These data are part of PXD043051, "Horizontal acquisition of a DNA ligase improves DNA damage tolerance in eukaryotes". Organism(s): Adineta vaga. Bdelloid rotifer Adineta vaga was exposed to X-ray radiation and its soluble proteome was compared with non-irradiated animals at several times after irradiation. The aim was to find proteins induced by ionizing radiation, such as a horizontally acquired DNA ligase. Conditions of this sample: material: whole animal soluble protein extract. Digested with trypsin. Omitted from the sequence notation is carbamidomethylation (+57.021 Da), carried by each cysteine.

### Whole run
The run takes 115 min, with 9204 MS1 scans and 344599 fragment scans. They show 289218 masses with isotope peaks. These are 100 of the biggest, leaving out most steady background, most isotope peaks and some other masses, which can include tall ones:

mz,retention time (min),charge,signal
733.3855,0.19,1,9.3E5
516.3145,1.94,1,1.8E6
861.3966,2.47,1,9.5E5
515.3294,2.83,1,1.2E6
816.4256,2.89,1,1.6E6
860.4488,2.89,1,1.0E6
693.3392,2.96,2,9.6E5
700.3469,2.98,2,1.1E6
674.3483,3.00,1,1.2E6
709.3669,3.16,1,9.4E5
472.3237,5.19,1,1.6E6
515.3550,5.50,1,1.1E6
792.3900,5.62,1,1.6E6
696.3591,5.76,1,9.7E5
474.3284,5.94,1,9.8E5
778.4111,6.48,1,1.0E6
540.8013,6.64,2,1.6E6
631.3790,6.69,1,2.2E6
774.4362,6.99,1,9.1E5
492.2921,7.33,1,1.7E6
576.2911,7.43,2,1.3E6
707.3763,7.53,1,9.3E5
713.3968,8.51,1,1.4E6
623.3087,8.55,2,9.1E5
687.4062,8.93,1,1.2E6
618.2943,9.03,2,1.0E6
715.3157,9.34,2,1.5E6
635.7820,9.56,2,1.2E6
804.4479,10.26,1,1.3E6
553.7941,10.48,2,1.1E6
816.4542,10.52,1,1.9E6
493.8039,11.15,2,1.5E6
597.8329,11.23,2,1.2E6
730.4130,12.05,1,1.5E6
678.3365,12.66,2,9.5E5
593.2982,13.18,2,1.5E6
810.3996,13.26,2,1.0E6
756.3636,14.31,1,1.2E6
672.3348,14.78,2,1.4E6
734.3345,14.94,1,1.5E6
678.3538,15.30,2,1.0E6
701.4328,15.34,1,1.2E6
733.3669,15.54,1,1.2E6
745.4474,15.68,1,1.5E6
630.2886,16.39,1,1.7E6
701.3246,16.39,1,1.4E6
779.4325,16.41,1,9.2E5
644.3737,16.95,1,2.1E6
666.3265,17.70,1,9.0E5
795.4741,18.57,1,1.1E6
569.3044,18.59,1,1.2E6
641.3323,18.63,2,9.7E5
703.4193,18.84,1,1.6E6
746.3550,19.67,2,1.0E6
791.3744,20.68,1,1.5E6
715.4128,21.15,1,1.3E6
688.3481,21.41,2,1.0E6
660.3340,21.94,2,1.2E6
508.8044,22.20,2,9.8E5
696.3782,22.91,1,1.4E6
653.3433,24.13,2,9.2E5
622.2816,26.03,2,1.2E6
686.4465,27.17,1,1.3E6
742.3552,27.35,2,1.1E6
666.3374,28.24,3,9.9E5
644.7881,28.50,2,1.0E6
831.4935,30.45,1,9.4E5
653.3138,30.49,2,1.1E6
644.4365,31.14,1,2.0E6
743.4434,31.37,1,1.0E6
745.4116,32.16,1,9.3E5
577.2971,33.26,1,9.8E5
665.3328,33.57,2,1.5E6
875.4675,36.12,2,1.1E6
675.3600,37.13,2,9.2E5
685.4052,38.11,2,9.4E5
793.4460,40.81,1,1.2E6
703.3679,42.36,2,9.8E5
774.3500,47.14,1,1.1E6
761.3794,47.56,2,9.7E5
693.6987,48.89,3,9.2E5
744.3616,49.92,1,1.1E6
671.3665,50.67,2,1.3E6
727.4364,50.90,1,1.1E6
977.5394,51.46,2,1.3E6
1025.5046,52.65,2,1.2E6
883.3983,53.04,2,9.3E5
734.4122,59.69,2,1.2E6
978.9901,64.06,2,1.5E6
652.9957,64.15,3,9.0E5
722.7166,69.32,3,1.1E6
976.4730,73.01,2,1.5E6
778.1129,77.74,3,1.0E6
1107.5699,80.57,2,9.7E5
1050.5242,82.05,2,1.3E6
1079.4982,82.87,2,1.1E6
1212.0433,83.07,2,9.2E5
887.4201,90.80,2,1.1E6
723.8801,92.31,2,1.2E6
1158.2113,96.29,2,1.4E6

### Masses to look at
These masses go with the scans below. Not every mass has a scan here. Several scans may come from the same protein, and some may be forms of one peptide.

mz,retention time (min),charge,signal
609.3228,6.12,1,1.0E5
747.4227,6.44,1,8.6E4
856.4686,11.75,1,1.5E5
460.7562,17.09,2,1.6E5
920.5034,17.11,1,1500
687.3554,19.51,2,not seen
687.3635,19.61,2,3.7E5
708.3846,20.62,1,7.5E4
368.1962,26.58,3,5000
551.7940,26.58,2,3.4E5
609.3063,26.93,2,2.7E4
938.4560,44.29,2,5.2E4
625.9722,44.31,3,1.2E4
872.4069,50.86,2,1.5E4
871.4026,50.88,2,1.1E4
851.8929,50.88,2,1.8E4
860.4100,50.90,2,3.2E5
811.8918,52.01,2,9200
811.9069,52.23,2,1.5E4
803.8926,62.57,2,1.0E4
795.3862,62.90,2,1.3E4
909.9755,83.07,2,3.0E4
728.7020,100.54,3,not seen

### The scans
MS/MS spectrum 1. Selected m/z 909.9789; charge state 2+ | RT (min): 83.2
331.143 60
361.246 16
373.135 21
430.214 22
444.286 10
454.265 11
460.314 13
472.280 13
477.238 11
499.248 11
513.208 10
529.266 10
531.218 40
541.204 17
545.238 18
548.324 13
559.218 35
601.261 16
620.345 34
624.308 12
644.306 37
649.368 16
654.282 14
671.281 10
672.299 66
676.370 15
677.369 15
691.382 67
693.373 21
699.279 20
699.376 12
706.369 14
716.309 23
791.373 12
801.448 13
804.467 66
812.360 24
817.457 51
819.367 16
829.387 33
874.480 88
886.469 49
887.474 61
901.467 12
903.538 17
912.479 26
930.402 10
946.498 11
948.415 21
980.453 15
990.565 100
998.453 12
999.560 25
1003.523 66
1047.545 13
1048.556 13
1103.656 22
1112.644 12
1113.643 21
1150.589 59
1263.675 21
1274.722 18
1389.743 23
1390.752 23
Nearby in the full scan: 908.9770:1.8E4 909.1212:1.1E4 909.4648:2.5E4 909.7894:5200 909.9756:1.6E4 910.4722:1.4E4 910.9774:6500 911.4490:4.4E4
Ranking:
- GCIVDANLSVIACVVTK (doubtful, 35%)
Protein: a variant or close relative of 40S ribosomal protein S6 (EDS130_LOCUS10037, A0A814HCG4, Adineta ricciae), if the peptide is right
Peak identities:
  331.143 b3
  430.214 b4
  545.238 b5
  677.369 y6
  801.448 y15²⁺
  901.467 precursor-NH3²⁺
  1274.722 y12
  1389.743 y13
  1390.752 y13 isotope

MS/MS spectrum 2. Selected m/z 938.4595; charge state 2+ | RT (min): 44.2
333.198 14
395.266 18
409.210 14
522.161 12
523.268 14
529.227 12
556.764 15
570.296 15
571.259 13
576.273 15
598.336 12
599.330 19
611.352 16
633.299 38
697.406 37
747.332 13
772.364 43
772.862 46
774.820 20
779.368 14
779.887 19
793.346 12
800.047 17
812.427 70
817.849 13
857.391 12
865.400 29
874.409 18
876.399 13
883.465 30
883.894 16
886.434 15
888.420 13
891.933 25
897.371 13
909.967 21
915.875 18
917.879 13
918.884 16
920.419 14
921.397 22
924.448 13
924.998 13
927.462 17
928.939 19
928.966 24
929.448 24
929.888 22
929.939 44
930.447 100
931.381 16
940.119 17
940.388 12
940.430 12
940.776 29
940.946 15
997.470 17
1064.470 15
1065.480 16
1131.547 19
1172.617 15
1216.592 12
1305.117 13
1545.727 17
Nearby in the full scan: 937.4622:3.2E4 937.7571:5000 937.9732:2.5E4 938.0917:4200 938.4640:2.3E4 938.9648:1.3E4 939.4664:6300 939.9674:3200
Ranking:
- RIAQEVDASCLGNEWK (confident, 99%)
Protein: a variant or close relative of 40S ribosomal protein S6 (EDS130_LOCUS10037, A0A814HCG4, Adineta ricciae)
Peak identities:
  333.198 y2
  556.764 b10-H2O²⁺
  576.273 y4
  598.336 b5
  633.299 y5
  697.406 b6
  772.364 b14²⁺
  772.862 b14²⁺ isotope
  812.427 b7
  865.400 b15²⁺
  883.465 b8
  888.420 y7-H2O
  929.448 precursor-H2O²⁺
  929.939 precursor-NH3²⁺
  1064.470 y9
  1065.480 y9 isotope

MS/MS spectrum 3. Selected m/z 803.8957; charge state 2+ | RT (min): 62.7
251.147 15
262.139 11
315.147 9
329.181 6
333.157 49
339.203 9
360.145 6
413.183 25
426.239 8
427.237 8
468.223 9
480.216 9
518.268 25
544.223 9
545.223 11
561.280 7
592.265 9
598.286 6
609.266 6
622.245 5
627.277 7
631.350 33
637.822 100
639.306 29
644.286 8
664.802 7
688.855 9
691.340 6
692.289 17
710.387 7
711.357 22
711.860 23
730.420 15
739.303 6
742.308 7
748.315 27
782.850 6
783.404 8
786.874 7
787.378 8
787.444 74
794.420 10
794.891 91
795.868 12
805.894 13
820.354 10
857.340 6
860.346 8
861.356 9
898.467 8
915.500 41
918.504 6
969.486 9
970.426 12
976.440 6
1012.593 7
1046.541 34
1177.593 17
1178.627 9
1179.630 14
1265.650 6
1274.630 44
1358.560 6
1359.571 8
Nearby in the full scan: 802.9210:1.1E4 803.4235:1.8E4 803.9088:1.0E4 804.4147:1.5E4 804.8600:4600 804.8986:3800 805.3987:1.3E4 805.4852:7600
Ranking:
- QGFPMMQGVLTNQR (confident, 99%)
Protein: 40S ribosomal protein S6 (EDS130_LOCUS10037, A0A814HCG4, Adineta ricciae)
Peak identities:
  315.147 b3-H2O
  329.181 int LTN
  333.157 b3
  413.183 b4-NH3
  518.268 y4
  544.223 b5-NH3
  545.223 int PMMQG
  631.350 y5
  637.822 y11²⁺
  644.286 int PMMQGV
  692.289 b6
  711.357 y12²⁺
  711.860 y12²⁺ isotope
  730.420 y6
  787.444 y7
  794.891 precursor-H2O²⁺
  820.354 b7
  860.346 b8-NH3
  898.467 y8-NH3
  915.500 y8
  976.440 b9
  1046.541 y9
  1177.593 y10
  1274.630 y11

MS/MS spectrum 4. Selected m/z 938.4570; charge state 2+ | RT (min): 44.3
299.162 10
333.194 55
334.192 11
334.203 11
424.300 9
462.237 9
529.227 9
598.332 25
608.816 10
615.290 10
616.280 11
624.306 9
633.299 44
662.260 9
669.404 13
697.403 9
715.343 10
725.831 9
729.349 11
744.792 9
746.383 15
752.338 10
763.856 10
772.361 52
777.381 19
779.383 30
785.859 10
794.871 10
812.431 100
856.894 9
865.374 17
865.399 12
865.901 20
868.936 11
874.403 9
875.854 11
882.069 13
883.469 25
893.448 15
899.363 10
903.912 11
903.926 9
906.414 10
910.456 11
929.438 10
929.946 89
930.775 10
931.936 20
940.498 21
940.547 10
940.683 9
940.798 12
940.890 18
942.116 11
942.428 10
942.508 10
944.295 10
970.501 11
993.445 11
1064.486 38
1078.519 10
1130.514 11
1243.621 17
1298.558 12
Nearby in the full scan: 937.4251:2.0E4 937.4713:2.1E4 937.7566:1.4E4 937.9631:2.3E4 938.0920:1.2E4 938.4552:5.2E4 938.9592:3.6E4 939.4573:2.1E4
Same precursor as scan 2 and at about the same time. Shared peaks include that scan's b6, b7, b8, b14²⁺, b15²⁺, y2, y5 and y9.
Ranking:
- RIAQEVDASCLGNEWK (confident, 99%)
Protein: a variant or close relative of 40S ribosomal protein S6 (EDS130_LOCUS10037, A0A814HCG4, Adineta ricciae)
Peak identities:
  333.194 y2
  462.237 y3
  598.332 b5
  615.290 y5-H2O
  616.280 y5-NH3
  633.299 y5
  669.404 a6
  697.403 b6
  729.349 y6-NH3
  746.383 y6
  763.856 b14-NH3²⁺
  772.361 b14²⁺
  794.871 y14-H2O²⁺
  812.431 b7
  856.894 b15-NH3²⁺
  865.399 b15²⁺
  865.901 b15²⁺ isotope
  883.469 b8
  906.414 y7
  929.438 precursor-H2O²⁺
  929.946 precursor-NH3²⁺
  942.508 a9
  970.501 b9
  993.445 y8
  1064.486 y9
  1130.514 b10
  1243.621 b11

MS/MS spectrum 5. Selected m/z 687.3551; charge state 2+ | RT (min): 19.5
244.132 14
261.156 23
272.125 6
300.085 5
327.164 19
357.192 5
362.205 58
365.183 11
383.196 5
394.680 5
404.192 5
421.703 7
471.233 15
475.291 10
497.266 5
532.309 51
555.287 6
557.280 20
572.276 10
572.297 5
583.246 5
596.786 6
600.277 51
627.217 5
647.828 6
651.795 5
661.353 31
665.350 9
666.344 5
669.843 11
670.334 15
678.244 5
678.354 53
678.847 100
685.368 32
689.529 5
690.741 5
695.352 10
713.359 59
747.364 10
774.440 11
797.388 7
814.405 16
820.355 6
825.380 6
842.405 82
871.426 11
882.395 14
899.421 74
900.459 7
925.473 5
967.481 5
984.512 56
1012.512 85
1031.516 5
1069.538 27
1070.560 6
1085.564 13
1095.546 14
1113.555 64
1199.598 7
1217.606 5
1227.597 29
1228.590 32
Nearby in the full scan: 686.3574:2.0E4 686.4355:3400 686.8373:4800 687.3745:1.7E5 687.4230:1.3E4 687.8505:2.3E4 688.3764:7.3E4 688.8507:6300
Ranking: no peptide assigned

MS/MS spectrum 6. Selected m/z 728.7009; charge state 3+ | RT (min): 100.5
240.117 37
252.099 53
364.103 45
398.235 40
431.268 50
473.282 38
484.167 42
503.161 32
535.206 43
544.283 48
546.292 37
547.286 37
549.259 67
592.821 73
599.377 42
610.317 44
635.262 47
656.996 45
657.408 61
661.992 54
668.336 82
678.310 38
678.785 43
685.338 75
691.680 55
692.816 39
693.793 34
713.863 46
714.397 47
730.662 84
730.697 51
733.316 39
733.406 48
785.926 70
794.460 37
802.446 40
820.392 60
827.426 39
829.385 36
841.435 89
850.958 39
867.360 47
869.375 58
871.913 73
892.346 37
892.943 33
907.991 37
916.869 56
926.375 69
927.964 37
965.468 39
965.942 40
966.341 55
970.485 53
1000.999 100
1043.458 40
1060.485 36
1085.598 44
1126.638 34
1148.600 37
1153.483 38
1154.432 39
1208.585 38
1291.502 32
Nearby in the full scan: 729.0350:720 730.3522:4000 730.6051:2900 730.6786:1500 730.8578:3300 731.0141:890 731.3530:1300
Ranking: no reliable match

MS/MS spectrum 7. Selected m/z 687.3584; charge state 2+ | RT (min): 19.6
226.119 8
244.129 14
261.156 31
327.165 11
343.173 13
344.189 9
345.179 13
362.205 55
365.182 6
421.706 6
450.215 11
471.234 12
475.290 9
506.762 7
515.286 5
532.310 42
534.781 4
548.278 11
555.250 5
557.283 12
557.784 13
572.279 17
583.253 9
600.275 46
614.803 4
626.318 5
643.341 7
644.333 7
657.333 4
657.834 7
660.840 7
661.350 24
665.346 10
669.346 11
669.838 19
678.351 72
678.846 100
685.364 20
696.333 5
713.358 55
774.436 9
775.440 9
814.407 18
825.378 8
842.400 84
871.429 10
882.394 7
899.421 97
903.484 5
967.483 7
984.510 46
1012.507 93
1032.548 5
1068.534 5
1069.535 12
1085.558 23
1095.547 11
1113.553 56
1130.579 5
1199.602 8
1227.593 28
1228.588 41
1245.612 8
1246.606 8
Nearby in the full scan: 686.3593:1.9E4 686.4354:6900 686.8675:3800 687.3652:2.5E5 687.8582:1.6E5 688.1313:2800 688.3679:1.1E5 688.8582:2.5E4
Ranking: unassigned

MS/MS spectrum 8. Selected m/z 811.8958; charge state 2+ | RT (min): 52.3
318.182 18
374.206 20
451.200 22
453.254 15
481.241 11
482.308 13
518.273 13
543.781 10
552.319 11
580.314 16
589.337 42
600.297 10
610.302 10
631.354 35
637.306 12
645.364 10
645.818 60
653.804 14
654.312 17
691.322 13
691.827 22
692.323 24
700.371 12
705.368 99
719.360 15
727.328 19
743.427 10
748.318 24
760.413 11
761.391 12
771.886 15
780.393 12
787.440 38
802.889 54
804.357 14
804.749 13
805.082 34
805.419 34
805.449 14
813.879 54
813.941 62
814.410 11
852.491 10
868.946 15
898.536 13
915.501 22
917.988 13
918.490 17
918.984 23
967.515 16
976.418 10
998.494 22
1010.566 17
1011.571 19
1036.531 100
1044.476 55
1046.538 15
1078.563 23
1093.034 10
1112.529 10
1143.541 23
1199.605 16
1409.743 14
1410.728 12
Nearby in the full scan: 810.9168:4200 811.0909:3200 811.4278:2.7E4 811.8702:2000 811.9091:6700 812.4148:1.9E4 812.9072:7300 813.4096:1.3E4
Compared with scan 3, the neutral mass is about 16.00 Da heavier. Shared peaks include that scan's y4, y5, y7, y8 and y9. Shifted by that mass, divided by the ion's charge: that scan's y11²⁺ to 645.818, y12²⁺ to 719.360.
Ranking:
- QGFPM[+15.9949]MQGVLTNQR (fairly confident, 95%)
Protein: 40S ribosomal protein S6 (EDS130_LOCUS10037, A0A814HCG4, Adineta ricciae)
Peak identities:
  518.273 y4
  631.354 y5
  637.306 y11-NH3²⁺
  645.818 y11²⁺
  719.360 y12²⁺
  787.440 y7
  802.889 precursor-H2O²⁺
  915.501 y8
  1046.538 y9

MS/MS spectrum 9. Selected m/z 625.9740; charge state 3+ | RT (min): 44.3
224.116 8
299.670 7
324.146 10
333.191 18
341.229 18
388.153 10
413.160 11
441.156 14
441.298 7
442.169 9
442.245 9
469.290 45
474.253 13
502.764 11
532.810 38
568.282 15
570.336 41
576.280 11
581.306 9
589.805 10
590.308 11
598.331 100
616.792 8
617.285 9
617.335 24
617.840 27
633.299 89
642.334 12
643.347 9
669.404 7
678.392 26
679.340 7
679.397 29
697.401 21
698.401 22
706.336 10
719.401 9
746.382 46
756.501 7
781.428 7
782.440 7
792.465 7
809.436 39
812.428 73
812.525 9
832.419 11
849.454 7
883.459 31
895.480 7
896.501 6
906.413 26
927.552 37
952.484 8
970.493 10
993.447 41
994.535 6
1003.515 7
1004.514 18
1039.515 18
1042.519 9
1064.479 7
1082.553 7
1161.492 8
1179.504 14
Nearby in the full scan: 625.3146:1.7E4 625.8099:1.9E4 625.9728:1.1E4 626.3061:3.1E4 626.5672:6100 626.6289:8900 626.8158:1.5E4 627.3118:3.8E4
Same neutral mass as scan 4, at another charge and at about the same time. The peaks in common include scan 4's b8, b9, y2, y5, y6, y7, y8 and y9.
Ranking:
- RIAQEVDASCLGNEWK (confident, 99%)
Protein: a variant or close relative of 40S ribosomal protein S6 (EDS130_LOCUS10037, A0A814HCG4, Adineta ricciae)
Peak identities:
  299.670 b5²⁺
  333.191 y2
  341.229 b3
  469.290 b4
  570.336 a5
  576.280 y4
  581.306 b5-NH3
  598.331 b5
  633.299 y5
  669.404 a6
  679.397 b6-H2O
  697.401 b6
  746.382 y6
  812.428 b7
  883.459 b8
  906.413 y7
  952.484 b9-H2O
  970.493 b9
  993.447 y8
  1064.479 y9
  1161.492 y10-H2O
  1179.504 y10

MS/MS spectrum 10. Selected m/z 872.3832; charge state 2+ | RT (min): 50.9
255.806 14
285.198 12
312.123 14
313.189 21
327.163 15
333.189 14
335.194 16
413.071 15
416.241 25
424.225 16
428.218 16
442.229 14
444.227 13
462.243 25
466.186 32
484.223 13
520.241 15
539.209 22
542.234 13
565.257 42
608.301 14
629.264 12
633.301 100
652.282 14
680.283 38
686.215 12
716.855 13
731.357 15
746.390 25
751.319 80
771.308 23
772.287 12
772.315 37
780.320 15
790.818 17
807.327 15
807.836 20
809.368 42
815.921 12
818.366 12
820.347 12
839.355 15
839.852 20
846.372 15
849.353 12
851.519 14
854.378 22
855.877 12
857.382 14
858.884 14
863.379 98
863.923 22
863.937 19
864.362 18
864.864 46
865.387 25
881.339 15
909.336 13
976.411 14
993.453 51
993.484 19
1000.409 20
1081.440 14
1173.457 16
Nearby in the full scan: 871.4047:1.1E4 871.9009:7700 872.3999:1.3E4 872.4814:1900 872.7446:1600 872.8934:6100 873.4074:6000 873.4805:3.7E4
Against scan 4, this peptide measures about 132.15 Da lighter. Recurring here: scan 4's y2, y3, y5, y6 and y8. Shifted by that mass: that scan's b7 to 680.283 (b6 here), b8 to 751.319 (b7 here).
Ranking:
- IAQEVDASCLGNEWK, carrying an aluminium ion in place of three protons (+23.958 Da) at an undetermined site (fairly confident, 90%)
Protein: a variant or close relative of 40S ribosomal protein S6 (EDS130_LOCUS10037, A0A814HCG4, Adineta ricciae)
Peak identities:
  313.189 b3
  333.189 y2
  424.225 b4-H2O
  442.229 b4
  444.227 y3-H2O
  462.243 y3
  633.301 y5
  680.283 b6
  746.390 y6
  751.319 b7
  771.308 y13-H2O²⁺
  780.320 y13²⁺
  807.327 y14-NH3²⁺
  820.347 b8-H2O
  863.379 precursor-H2O²⁺
  976.411 y8-NH3
  993.453 y8

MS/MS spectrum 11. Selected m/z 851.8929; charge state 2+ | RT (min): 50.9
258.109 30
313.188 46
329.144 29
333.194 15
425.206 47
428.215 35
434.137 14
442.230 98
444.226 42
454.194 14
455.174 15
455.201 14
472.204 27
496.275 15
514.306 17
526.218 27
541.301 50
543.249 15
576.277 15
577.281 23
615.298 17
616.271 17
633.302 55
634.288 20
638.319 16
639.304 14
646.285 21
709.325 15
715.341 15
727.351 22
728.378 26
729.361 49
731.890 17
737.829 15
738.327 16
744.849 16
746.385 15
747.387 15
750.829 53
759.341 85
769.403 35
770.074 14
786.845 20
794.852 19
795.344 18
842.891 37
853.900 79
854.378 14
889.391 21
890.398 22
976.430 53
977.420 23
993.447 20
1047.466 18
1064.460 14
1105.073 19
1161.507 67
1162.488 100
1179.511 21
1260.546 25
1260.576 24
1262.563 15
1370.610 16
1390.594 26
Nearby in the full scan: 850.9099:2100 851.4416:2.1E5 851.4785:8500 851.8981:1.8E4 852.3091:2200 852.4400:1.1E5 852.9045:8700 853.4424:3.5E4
Ranking: none found

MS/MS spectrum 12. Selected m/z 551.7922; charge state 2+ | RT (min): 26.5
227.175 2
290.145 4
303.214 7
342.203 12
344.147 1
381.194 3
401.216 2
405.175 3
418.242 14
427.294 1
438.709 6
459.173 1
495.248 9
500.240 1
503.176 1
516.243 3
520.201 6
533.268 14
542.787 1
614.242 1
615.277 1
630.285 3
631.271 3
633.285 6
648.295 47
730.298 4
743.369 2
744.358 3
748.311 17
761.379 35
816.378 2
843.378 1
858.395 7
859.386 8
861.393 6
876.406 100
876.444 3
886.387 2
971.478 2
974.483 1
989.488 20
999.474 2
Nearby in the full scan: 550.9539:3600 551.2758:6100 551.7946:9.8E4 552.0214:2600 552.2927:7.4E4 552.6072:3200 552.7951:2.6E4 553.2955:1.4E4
Ranking:
- LLDIDDDRK (confident, 99%)
Protein: 40S ribosomal protein S6 (EDS130_LOCUS10037, A0A814HCG4, Adineta ricciae)
Peak identities:
  227.175 b2
  303.214 y2
  342.203 b3
  344.147 int DID
  381.194 y6²⁺
  401.216 y3-NH3
  418.242 y3
  438.709 y7²⁺
  459.173 int DIDD
  495.248 y8²⁺
  516.243 y4-NH3
  533.268 y4
  542.787 precursor-H2O²⁺
  630.285 y5-H2O
  631.271 y5-NH3
  648.295 y5
  743.369 y6-H2O
  744.358 y6-NH3
  761.379 y6
  858.395 y7-H2O
  859.386 y7-NH3
  876.406 y7
  971.478 y8-H2O
  989.488 y8

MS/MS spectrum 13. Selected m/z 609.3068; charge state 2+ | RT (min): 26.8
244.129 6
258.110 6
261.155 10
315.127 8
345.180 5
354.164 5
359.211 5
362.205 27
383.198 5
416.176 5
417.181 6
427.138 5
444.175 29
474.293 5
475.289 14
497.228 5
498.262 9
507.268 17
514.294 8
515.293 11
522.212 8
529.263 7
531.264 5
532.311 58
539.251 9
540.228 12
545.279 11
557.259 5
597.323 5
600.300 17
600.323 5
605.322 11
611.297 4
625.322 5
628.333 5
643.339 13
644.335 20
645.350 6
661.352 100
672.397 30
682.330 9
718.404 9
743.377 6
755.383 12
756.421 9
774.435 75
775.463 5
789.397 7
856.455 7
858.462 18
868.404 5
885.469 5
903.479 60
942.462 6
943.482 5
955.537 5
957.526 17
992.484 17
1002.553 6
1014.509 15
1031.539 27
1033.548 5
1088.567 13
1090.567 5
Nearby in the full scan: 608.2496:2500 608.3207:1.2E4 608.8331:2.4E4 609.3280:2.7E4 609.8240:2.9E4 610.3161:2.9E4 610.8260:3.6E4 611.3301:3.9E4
Ranking: unidentified

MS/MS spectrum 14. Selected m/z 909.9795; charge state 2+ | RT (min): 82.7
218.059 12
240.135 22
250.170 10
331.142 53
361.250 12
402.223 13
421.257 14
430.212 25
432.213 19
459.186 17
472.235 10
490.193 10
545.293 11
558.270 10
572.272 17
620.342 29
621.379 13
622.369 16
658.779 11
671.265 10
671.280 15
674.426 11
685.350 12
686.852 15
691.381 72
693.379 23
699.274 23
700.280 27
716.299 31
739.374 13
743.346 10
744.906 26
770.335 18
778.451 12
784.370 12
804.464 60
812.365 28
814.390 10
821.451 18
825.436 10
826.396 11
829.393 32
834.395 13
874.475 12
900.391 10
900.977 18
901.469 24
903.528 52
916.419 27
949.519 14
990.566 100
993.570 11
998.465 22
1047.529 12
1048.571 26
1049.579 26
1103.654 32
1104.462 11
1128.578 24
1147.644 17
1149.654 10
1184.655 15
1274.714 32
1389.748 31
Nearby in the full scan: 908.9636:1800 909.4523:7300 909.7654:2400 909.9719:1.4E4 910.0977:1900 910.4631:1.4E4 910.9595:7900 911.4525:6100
Ranking: no confident match

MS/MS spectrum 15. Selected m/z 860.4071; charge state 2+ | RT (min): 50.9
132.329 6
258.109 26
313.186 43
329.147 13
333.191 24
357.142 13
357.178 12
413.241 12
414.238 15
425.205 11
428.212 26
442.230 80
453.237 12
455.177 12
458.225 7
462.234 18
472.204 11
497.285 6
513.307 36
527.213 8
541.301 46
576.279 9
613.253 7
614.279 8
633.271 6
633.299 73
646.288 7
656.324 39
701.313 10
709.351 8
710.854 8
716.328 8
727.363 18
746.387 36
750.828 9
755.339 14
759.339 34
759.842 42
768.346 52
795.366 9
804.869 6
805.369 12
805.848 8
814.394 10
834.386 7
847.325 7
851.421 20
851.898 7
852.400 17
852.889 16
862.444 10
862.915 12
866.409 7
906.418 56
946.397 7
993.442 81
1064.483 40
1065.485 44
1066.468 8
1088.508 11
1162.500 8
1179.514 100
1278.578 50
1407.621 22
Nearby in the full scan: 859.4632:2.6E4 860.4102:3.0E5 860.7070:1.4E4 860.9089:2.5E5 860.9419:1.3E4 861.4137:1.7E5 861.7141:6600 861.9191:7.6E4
Relative to scan 10, the neutral mass is about 23.95 Da lighter. Recurring here: that scan's b3, b4, y2, y3, y5, y6 and y8. Shifted by that mass, divided by the ion's charge: scan 10's b6 to 656.324, b7 to 727.363, y13²⁺ to 768.346.
Ranking:
- IAQEVDASCLGNEWK (confident, 99%)
Protein: a variant or close relative of 40S ribosomal protein S6 (EDS130_LOCUS10037, A0A814HCG4, Adineta ricciae)
Peak identities:
  258.109 int QE
  313.186 b3
  329.147 int AQE
  333.191 y2
  357.178 int QEV
  414.238 a4
  425.205 b4-NH3
  428.212 int AQEV
  442.230 b4
  462.234 y3
  472.204 int QEVD
  541.301 b5
  576.279 y4
  633.299 y5
  656.324 b6
  709.351 b7-H2O
  727.363 b7
  746.387 y6
  759.339 y13-H2O²⁺
  759.842 y13-NH3²⁺
  768.346 y13²⁺
  814.394 b8
  851.898 precursor-NH3²⁺
  906.418 y7
  993.442 y8
  1064.483 y9
  1065.485 y9 isotope
  1162.500 y10-NH3
  1179.514 y10
  1278.578 y11
  1407.621 y12

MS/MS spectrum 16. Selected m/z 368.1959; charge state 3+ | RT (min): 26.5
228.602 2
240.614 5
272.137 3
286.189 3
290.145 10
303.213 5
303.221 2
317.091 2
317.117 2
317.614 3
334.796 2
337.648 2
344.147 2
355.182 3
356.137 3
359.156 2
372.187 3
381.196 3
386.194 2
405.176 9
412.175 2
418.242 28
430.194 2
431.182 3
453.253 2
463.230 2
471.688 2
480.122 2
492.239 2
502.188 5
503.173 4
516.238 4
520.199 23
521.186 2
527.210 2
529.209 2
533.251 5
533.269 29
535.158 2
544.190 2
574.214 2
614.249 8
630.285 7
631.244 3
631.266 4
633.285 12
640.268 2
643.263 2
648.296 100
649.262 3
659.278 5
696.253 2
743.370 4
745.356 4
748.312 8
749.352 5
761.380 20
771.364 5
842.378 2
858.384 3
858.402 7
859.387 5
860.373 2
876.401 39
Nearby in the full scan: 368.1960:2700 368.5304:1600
The same neutral mass as scan 12, at another charge and at about the same time. Recurring here: scan 12's y2, y3, y4, y5, y6, y6²⁺ and y7.
Ranking:
- LLDIDDDRK (confident, 99%)
Protein: 40S ribosomal protein S6 (EDS130_LOCUS10037, A0A814HCG4, Adineta ricciae)
Peak identities:
  272.137 int DR
  286.189 y2-NH3
  303.213 y2
  344.147 int DID
  372.187 y6-H2O²⁺
  381.196 y6²⁺
  418.242 y3
  430.194 y7-NH3²⁺
  502.188 int DDDR
  516.238 y4-NH3
  533.269 y4
  630.285 y5-H2O
  631.266 y5-NH3
  648.296 y5
  743.370 y6-H2O
  761.380 y6
  858.402 y7-H2O
  859.387 y7-NH3
  876.401 y7

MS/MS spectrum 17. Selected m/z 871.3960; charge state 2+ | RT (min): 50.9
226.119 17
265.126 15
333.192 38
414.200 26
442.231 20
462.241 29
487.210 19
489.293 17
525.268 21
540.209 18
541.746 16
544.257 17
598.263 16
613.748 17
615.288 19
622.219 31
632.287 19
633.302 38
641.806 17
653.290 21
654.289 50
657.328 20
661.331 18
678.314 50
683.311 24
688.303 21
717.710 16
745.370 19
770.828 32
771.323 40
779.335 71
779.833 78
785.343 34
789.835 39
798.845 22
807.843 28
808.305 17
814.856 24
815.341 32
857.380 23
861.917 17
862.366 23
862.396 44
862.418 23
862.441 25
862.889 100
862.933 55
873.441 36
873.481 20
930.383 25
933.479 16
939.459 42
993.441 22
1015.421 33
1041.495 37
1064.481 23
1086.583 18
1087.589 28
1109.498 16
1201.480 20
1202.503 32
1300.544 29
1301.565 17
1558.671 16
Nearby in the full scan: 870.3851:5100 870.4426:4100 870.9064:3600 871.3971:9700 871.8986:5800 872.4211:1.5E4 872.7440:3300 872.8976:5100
Relative to scan 15, the neutral mass is about 21.98 Da heavier. Recurring here: scan 15's b4, y2, y3, y5, y8 and y9. Moved by the same mass, divided by the ion's charge: that scan's b6 to 678.314, y10 to 1201.480, y11 to 1300.544, y13²⁺ to 779.335.
Ranking:
- IAQEVDASCLGNEWK with a sodium ion in place of a proton (+21.982 Da) (unlocalised) (fairly confident, 90%)
Protein: a variant or close relative of 40S ribosomal protein S6 (EDS130_LOCUS10037, A0A814HCG4, Adineta ricciae)
Peak identities:
  333.192 y2
  414.200 int LGNE
  442.231 b4
  462.241 y3
  615.288 y5-H2O
  633.302 y5
  678.314 b6
  770.828 y13-NH3²⁺
  771.323 y13-NH3²⁺ isotope
  779.335 y13²⁺
  779.833 y13²⁺ isotope
  814.856 y14²⁺
  862.396 precursor-H2O²⁺
  862.889 precursor-NH3²⁺
  993.441 y8
  1064.481 y9
  1109.498 b10
  1201.480 y10
  1300.544 y11

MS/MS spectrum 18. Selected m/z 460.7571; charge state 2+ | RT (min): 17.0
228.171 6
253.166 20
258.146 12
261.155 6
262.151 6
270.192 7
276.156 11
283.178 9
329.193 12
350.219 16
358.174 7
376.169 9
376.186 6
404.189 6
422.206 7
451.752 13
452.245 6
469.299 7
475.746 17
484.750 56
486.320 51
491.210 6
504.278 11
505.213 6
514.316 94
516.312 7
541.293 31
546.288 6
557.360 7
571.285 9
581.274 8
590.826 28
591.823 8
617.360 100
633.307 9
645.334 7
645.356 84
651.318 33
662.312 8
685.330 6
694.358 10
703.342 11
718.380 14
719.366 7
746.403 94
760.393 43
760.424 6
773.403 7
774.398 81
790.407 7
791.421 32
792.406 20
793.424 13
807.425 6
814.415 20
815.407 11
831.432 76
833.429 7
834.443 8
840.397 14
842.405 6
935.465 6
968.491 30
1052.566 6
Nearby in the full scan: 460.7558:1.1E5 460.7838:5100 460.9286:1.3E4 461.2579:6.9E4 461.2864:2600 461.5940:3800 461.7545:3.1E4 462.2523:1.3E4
Ranking:
- LRPFMEK (confident, 98%)
Protein: 40S ribosomal protein S6 (EDS130_LOCUS10037, A0A814HCG4, Adineta ricciae)
Peak identities:
  253.166 b2-NH3
  258.146 y2-H2O
  270.192 b2
  276.156 y2
  350.219 b3-NH3
  376.169 int PFM
  451.752 precursor-H2O²⁺
  452.245 precursor-NH3²⁺
  486.320 a4
  505.213 int PFME
  514.316 b4
  617.360 a5
  633.307 y5-H2O
  645.356 b5
  651.318 y5
  746.403 a6
  774.398 b6
  807.425 y6

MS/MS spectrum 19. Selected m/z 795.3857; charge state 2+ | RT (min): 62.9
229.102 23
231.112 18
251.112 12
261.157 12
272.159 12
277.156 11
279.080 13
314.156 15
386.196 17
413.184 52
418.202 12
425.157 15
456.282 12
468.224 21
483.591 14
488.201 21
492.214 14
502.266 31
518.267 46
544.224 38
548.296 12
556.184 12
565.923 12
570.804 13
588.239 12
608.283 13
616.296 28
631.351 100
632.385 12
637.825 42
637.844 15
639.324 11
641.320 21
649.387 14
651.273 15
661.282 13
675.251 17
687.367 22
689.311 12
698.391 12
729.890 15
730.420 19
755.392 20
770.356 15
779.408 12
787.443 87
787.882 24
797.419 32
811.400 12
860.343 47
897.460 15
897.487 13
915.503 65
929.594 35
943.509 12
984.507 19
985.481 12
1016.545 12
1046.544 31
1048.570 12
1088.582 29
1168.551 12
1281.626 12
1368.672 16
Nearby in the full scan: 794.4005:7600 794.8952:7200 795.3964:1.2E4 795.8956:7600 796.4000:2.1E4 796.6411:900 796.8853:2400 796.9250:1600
Relative to scan 3, the neutral mass is about 17.02 Da lighter. The peaks in common include that scan's y4, y5, y6, y7, y8, y9 and y11²⁺.
Ranking:
- [-17.0265]-QGFPMMQGVLTNQR (confident, 99%)
Protein: 40S ribosomal protein S6 (EDS130_LOCUS10037, A0A814HCG4, Adineta ricciae)
Peak identities:
  413.184 b4
  488.201 int PMMQ
  518.267 y4
  544.224 b5
  631.351 y5
  637.825 y11²⁺
  730.420 y6
  787.443 y7
  860.343 b8
  897.487 y8-H2O
  915.503 y8
  1046.544 y9

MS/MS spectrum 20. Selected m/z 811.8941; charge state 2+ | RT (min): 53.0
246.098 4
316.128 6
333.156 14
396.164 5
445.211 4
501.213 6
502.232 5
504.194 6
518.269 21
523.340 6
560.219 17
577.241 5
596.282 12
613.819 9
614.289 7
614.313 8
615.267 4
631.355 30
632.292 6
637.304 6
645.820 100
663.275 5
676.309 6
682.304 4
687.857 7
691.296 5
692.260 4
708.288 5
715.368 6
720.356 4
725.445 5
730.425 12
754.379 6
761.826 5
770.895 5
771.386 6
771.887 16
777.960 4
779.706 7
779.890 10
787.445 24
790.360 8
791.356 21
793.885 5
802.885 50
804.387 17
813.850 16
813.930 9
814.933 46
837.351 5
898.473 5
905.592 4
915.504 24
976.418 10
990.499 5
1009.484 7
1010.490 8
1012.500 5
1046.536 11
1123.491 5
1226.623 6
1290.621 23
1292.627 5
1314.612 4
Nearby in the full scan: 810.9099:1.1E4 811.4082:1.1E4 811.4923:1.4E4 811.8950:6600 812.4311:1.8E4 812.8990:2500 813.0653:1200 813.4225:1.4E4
The same precursor as scan 8. The peaks in common include scan 8's y4, y5, y7, y8, y9 and y11²⁺.
Ranking:
- QGFPM[+15.9949]MQGVLTNQR (confident, 99%)
Protein: 40S ribosomal protein S6 (EDS130_LOCUS10037, A0A814HCG4, Adineta ricciae)
Peak identities:
  316.128 b3-NH3
  333.156 b3
  504.194 int PM[+15.9949]MQ
  518.269 y4
  560.219 b5-NH3
  577.241 b5
  613.819 y11-CH4SO²⁺
  631.355 y5
  637.304 y11-NH3²⁺
  645.820 y11²⁺
  708.288 b6
  730.425 y6
  779.890 precursor-CH4SO²⁺
  787.445 y7
  802.885 precursor-H2O²⁺
  898.473 y8-NH3
  915.504 y8
  1046.536 y9
  1290.621 y11

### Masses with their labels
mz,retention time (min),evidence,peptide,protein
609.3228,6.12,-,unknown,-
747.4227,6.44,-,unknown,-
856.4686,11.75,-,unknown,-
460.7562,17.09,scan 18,LRPFMEK,40S ribosomal protein S6 (A0A814HCG4)
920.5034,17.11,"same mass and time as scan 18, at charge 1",LRPFMEK,40S ribosomal protein S6 (A0A814HCG4)
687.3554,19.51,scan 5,unknown,-
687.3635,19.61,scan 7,unknown,-
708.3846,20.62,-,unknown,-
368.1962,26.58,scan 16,LLDIDDDRK,40S ribosomal protein S6 (A0A814HCG4)
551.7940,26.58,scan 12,LLDIDDDRK,40S ribosomal protein S6 (A0A814HCG4)
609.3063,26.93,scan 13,unknown,-
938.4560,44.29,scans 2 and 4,RIAQEVDASCLGNEWK,a variant or close relative of 40S ribosomal protein S6 (A0A814HCG4)
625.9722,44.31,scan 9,RIAQEVDASCLGNEWK,a variant or close relative of 40S ribosomal protein S6 (A0A814HCG4)
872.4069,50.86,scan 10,IAQEVDASCLGNEWK + an aluminium ion in place of three protons (+23.958 Da) (site open),a variant or close relative of 40S ribosomal protein S6 (A0A814HCG4)
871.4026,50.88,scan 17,"IAQEVDASCLGNEWK, carrying a sodium ion in place of a proton (+21.982 Da) at an undetermined site",a variant or close relative of 40S ribosomal protein S6 (A0A814HCG4)
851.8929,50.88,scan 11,unknown,-
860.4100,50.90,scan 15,IAQEVDASCLGNEWK,a variant or close relative of 40S ribosomal protein S6 (A0A814HCG4)
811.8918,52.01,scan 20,QGFPM[+15.9949]MQGVLTNQR,40S ribosomal protein S6 (A0A814HCG4)
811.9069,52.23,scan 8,QGFPM[+15.9949]MQGVLTNQR,40S ribosomal protein S6 (A0A814HCG4)
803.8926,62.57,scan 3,QGFPMMQGVLTNQR,40S ribosomal protein S6 (A0A814HCG4)
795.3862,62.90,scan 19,[-17.0265]-QGFPMMQGVLTNQR,40S ribosomal protein S6 (A0A814HCG4)
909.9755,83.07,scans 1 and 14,GCIVDANLSVIACVVTK (only a guess),"a variant or close relative of 40S ribosomal protein S6 (A0A814HCG4), if the peptide is right"
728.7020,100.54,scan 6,unknown,-

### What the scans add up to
- Scans 2, 3, 4, 8, 9, 10, 12, 15, 16, 17, 18, 19 and 20: 5 peptides of 40S ribosomal protein S6 (EDS130_LOCUS10037, A0A814HCG4, Adineta ricciae) or of its close relatives. Scan 1 may belong here too.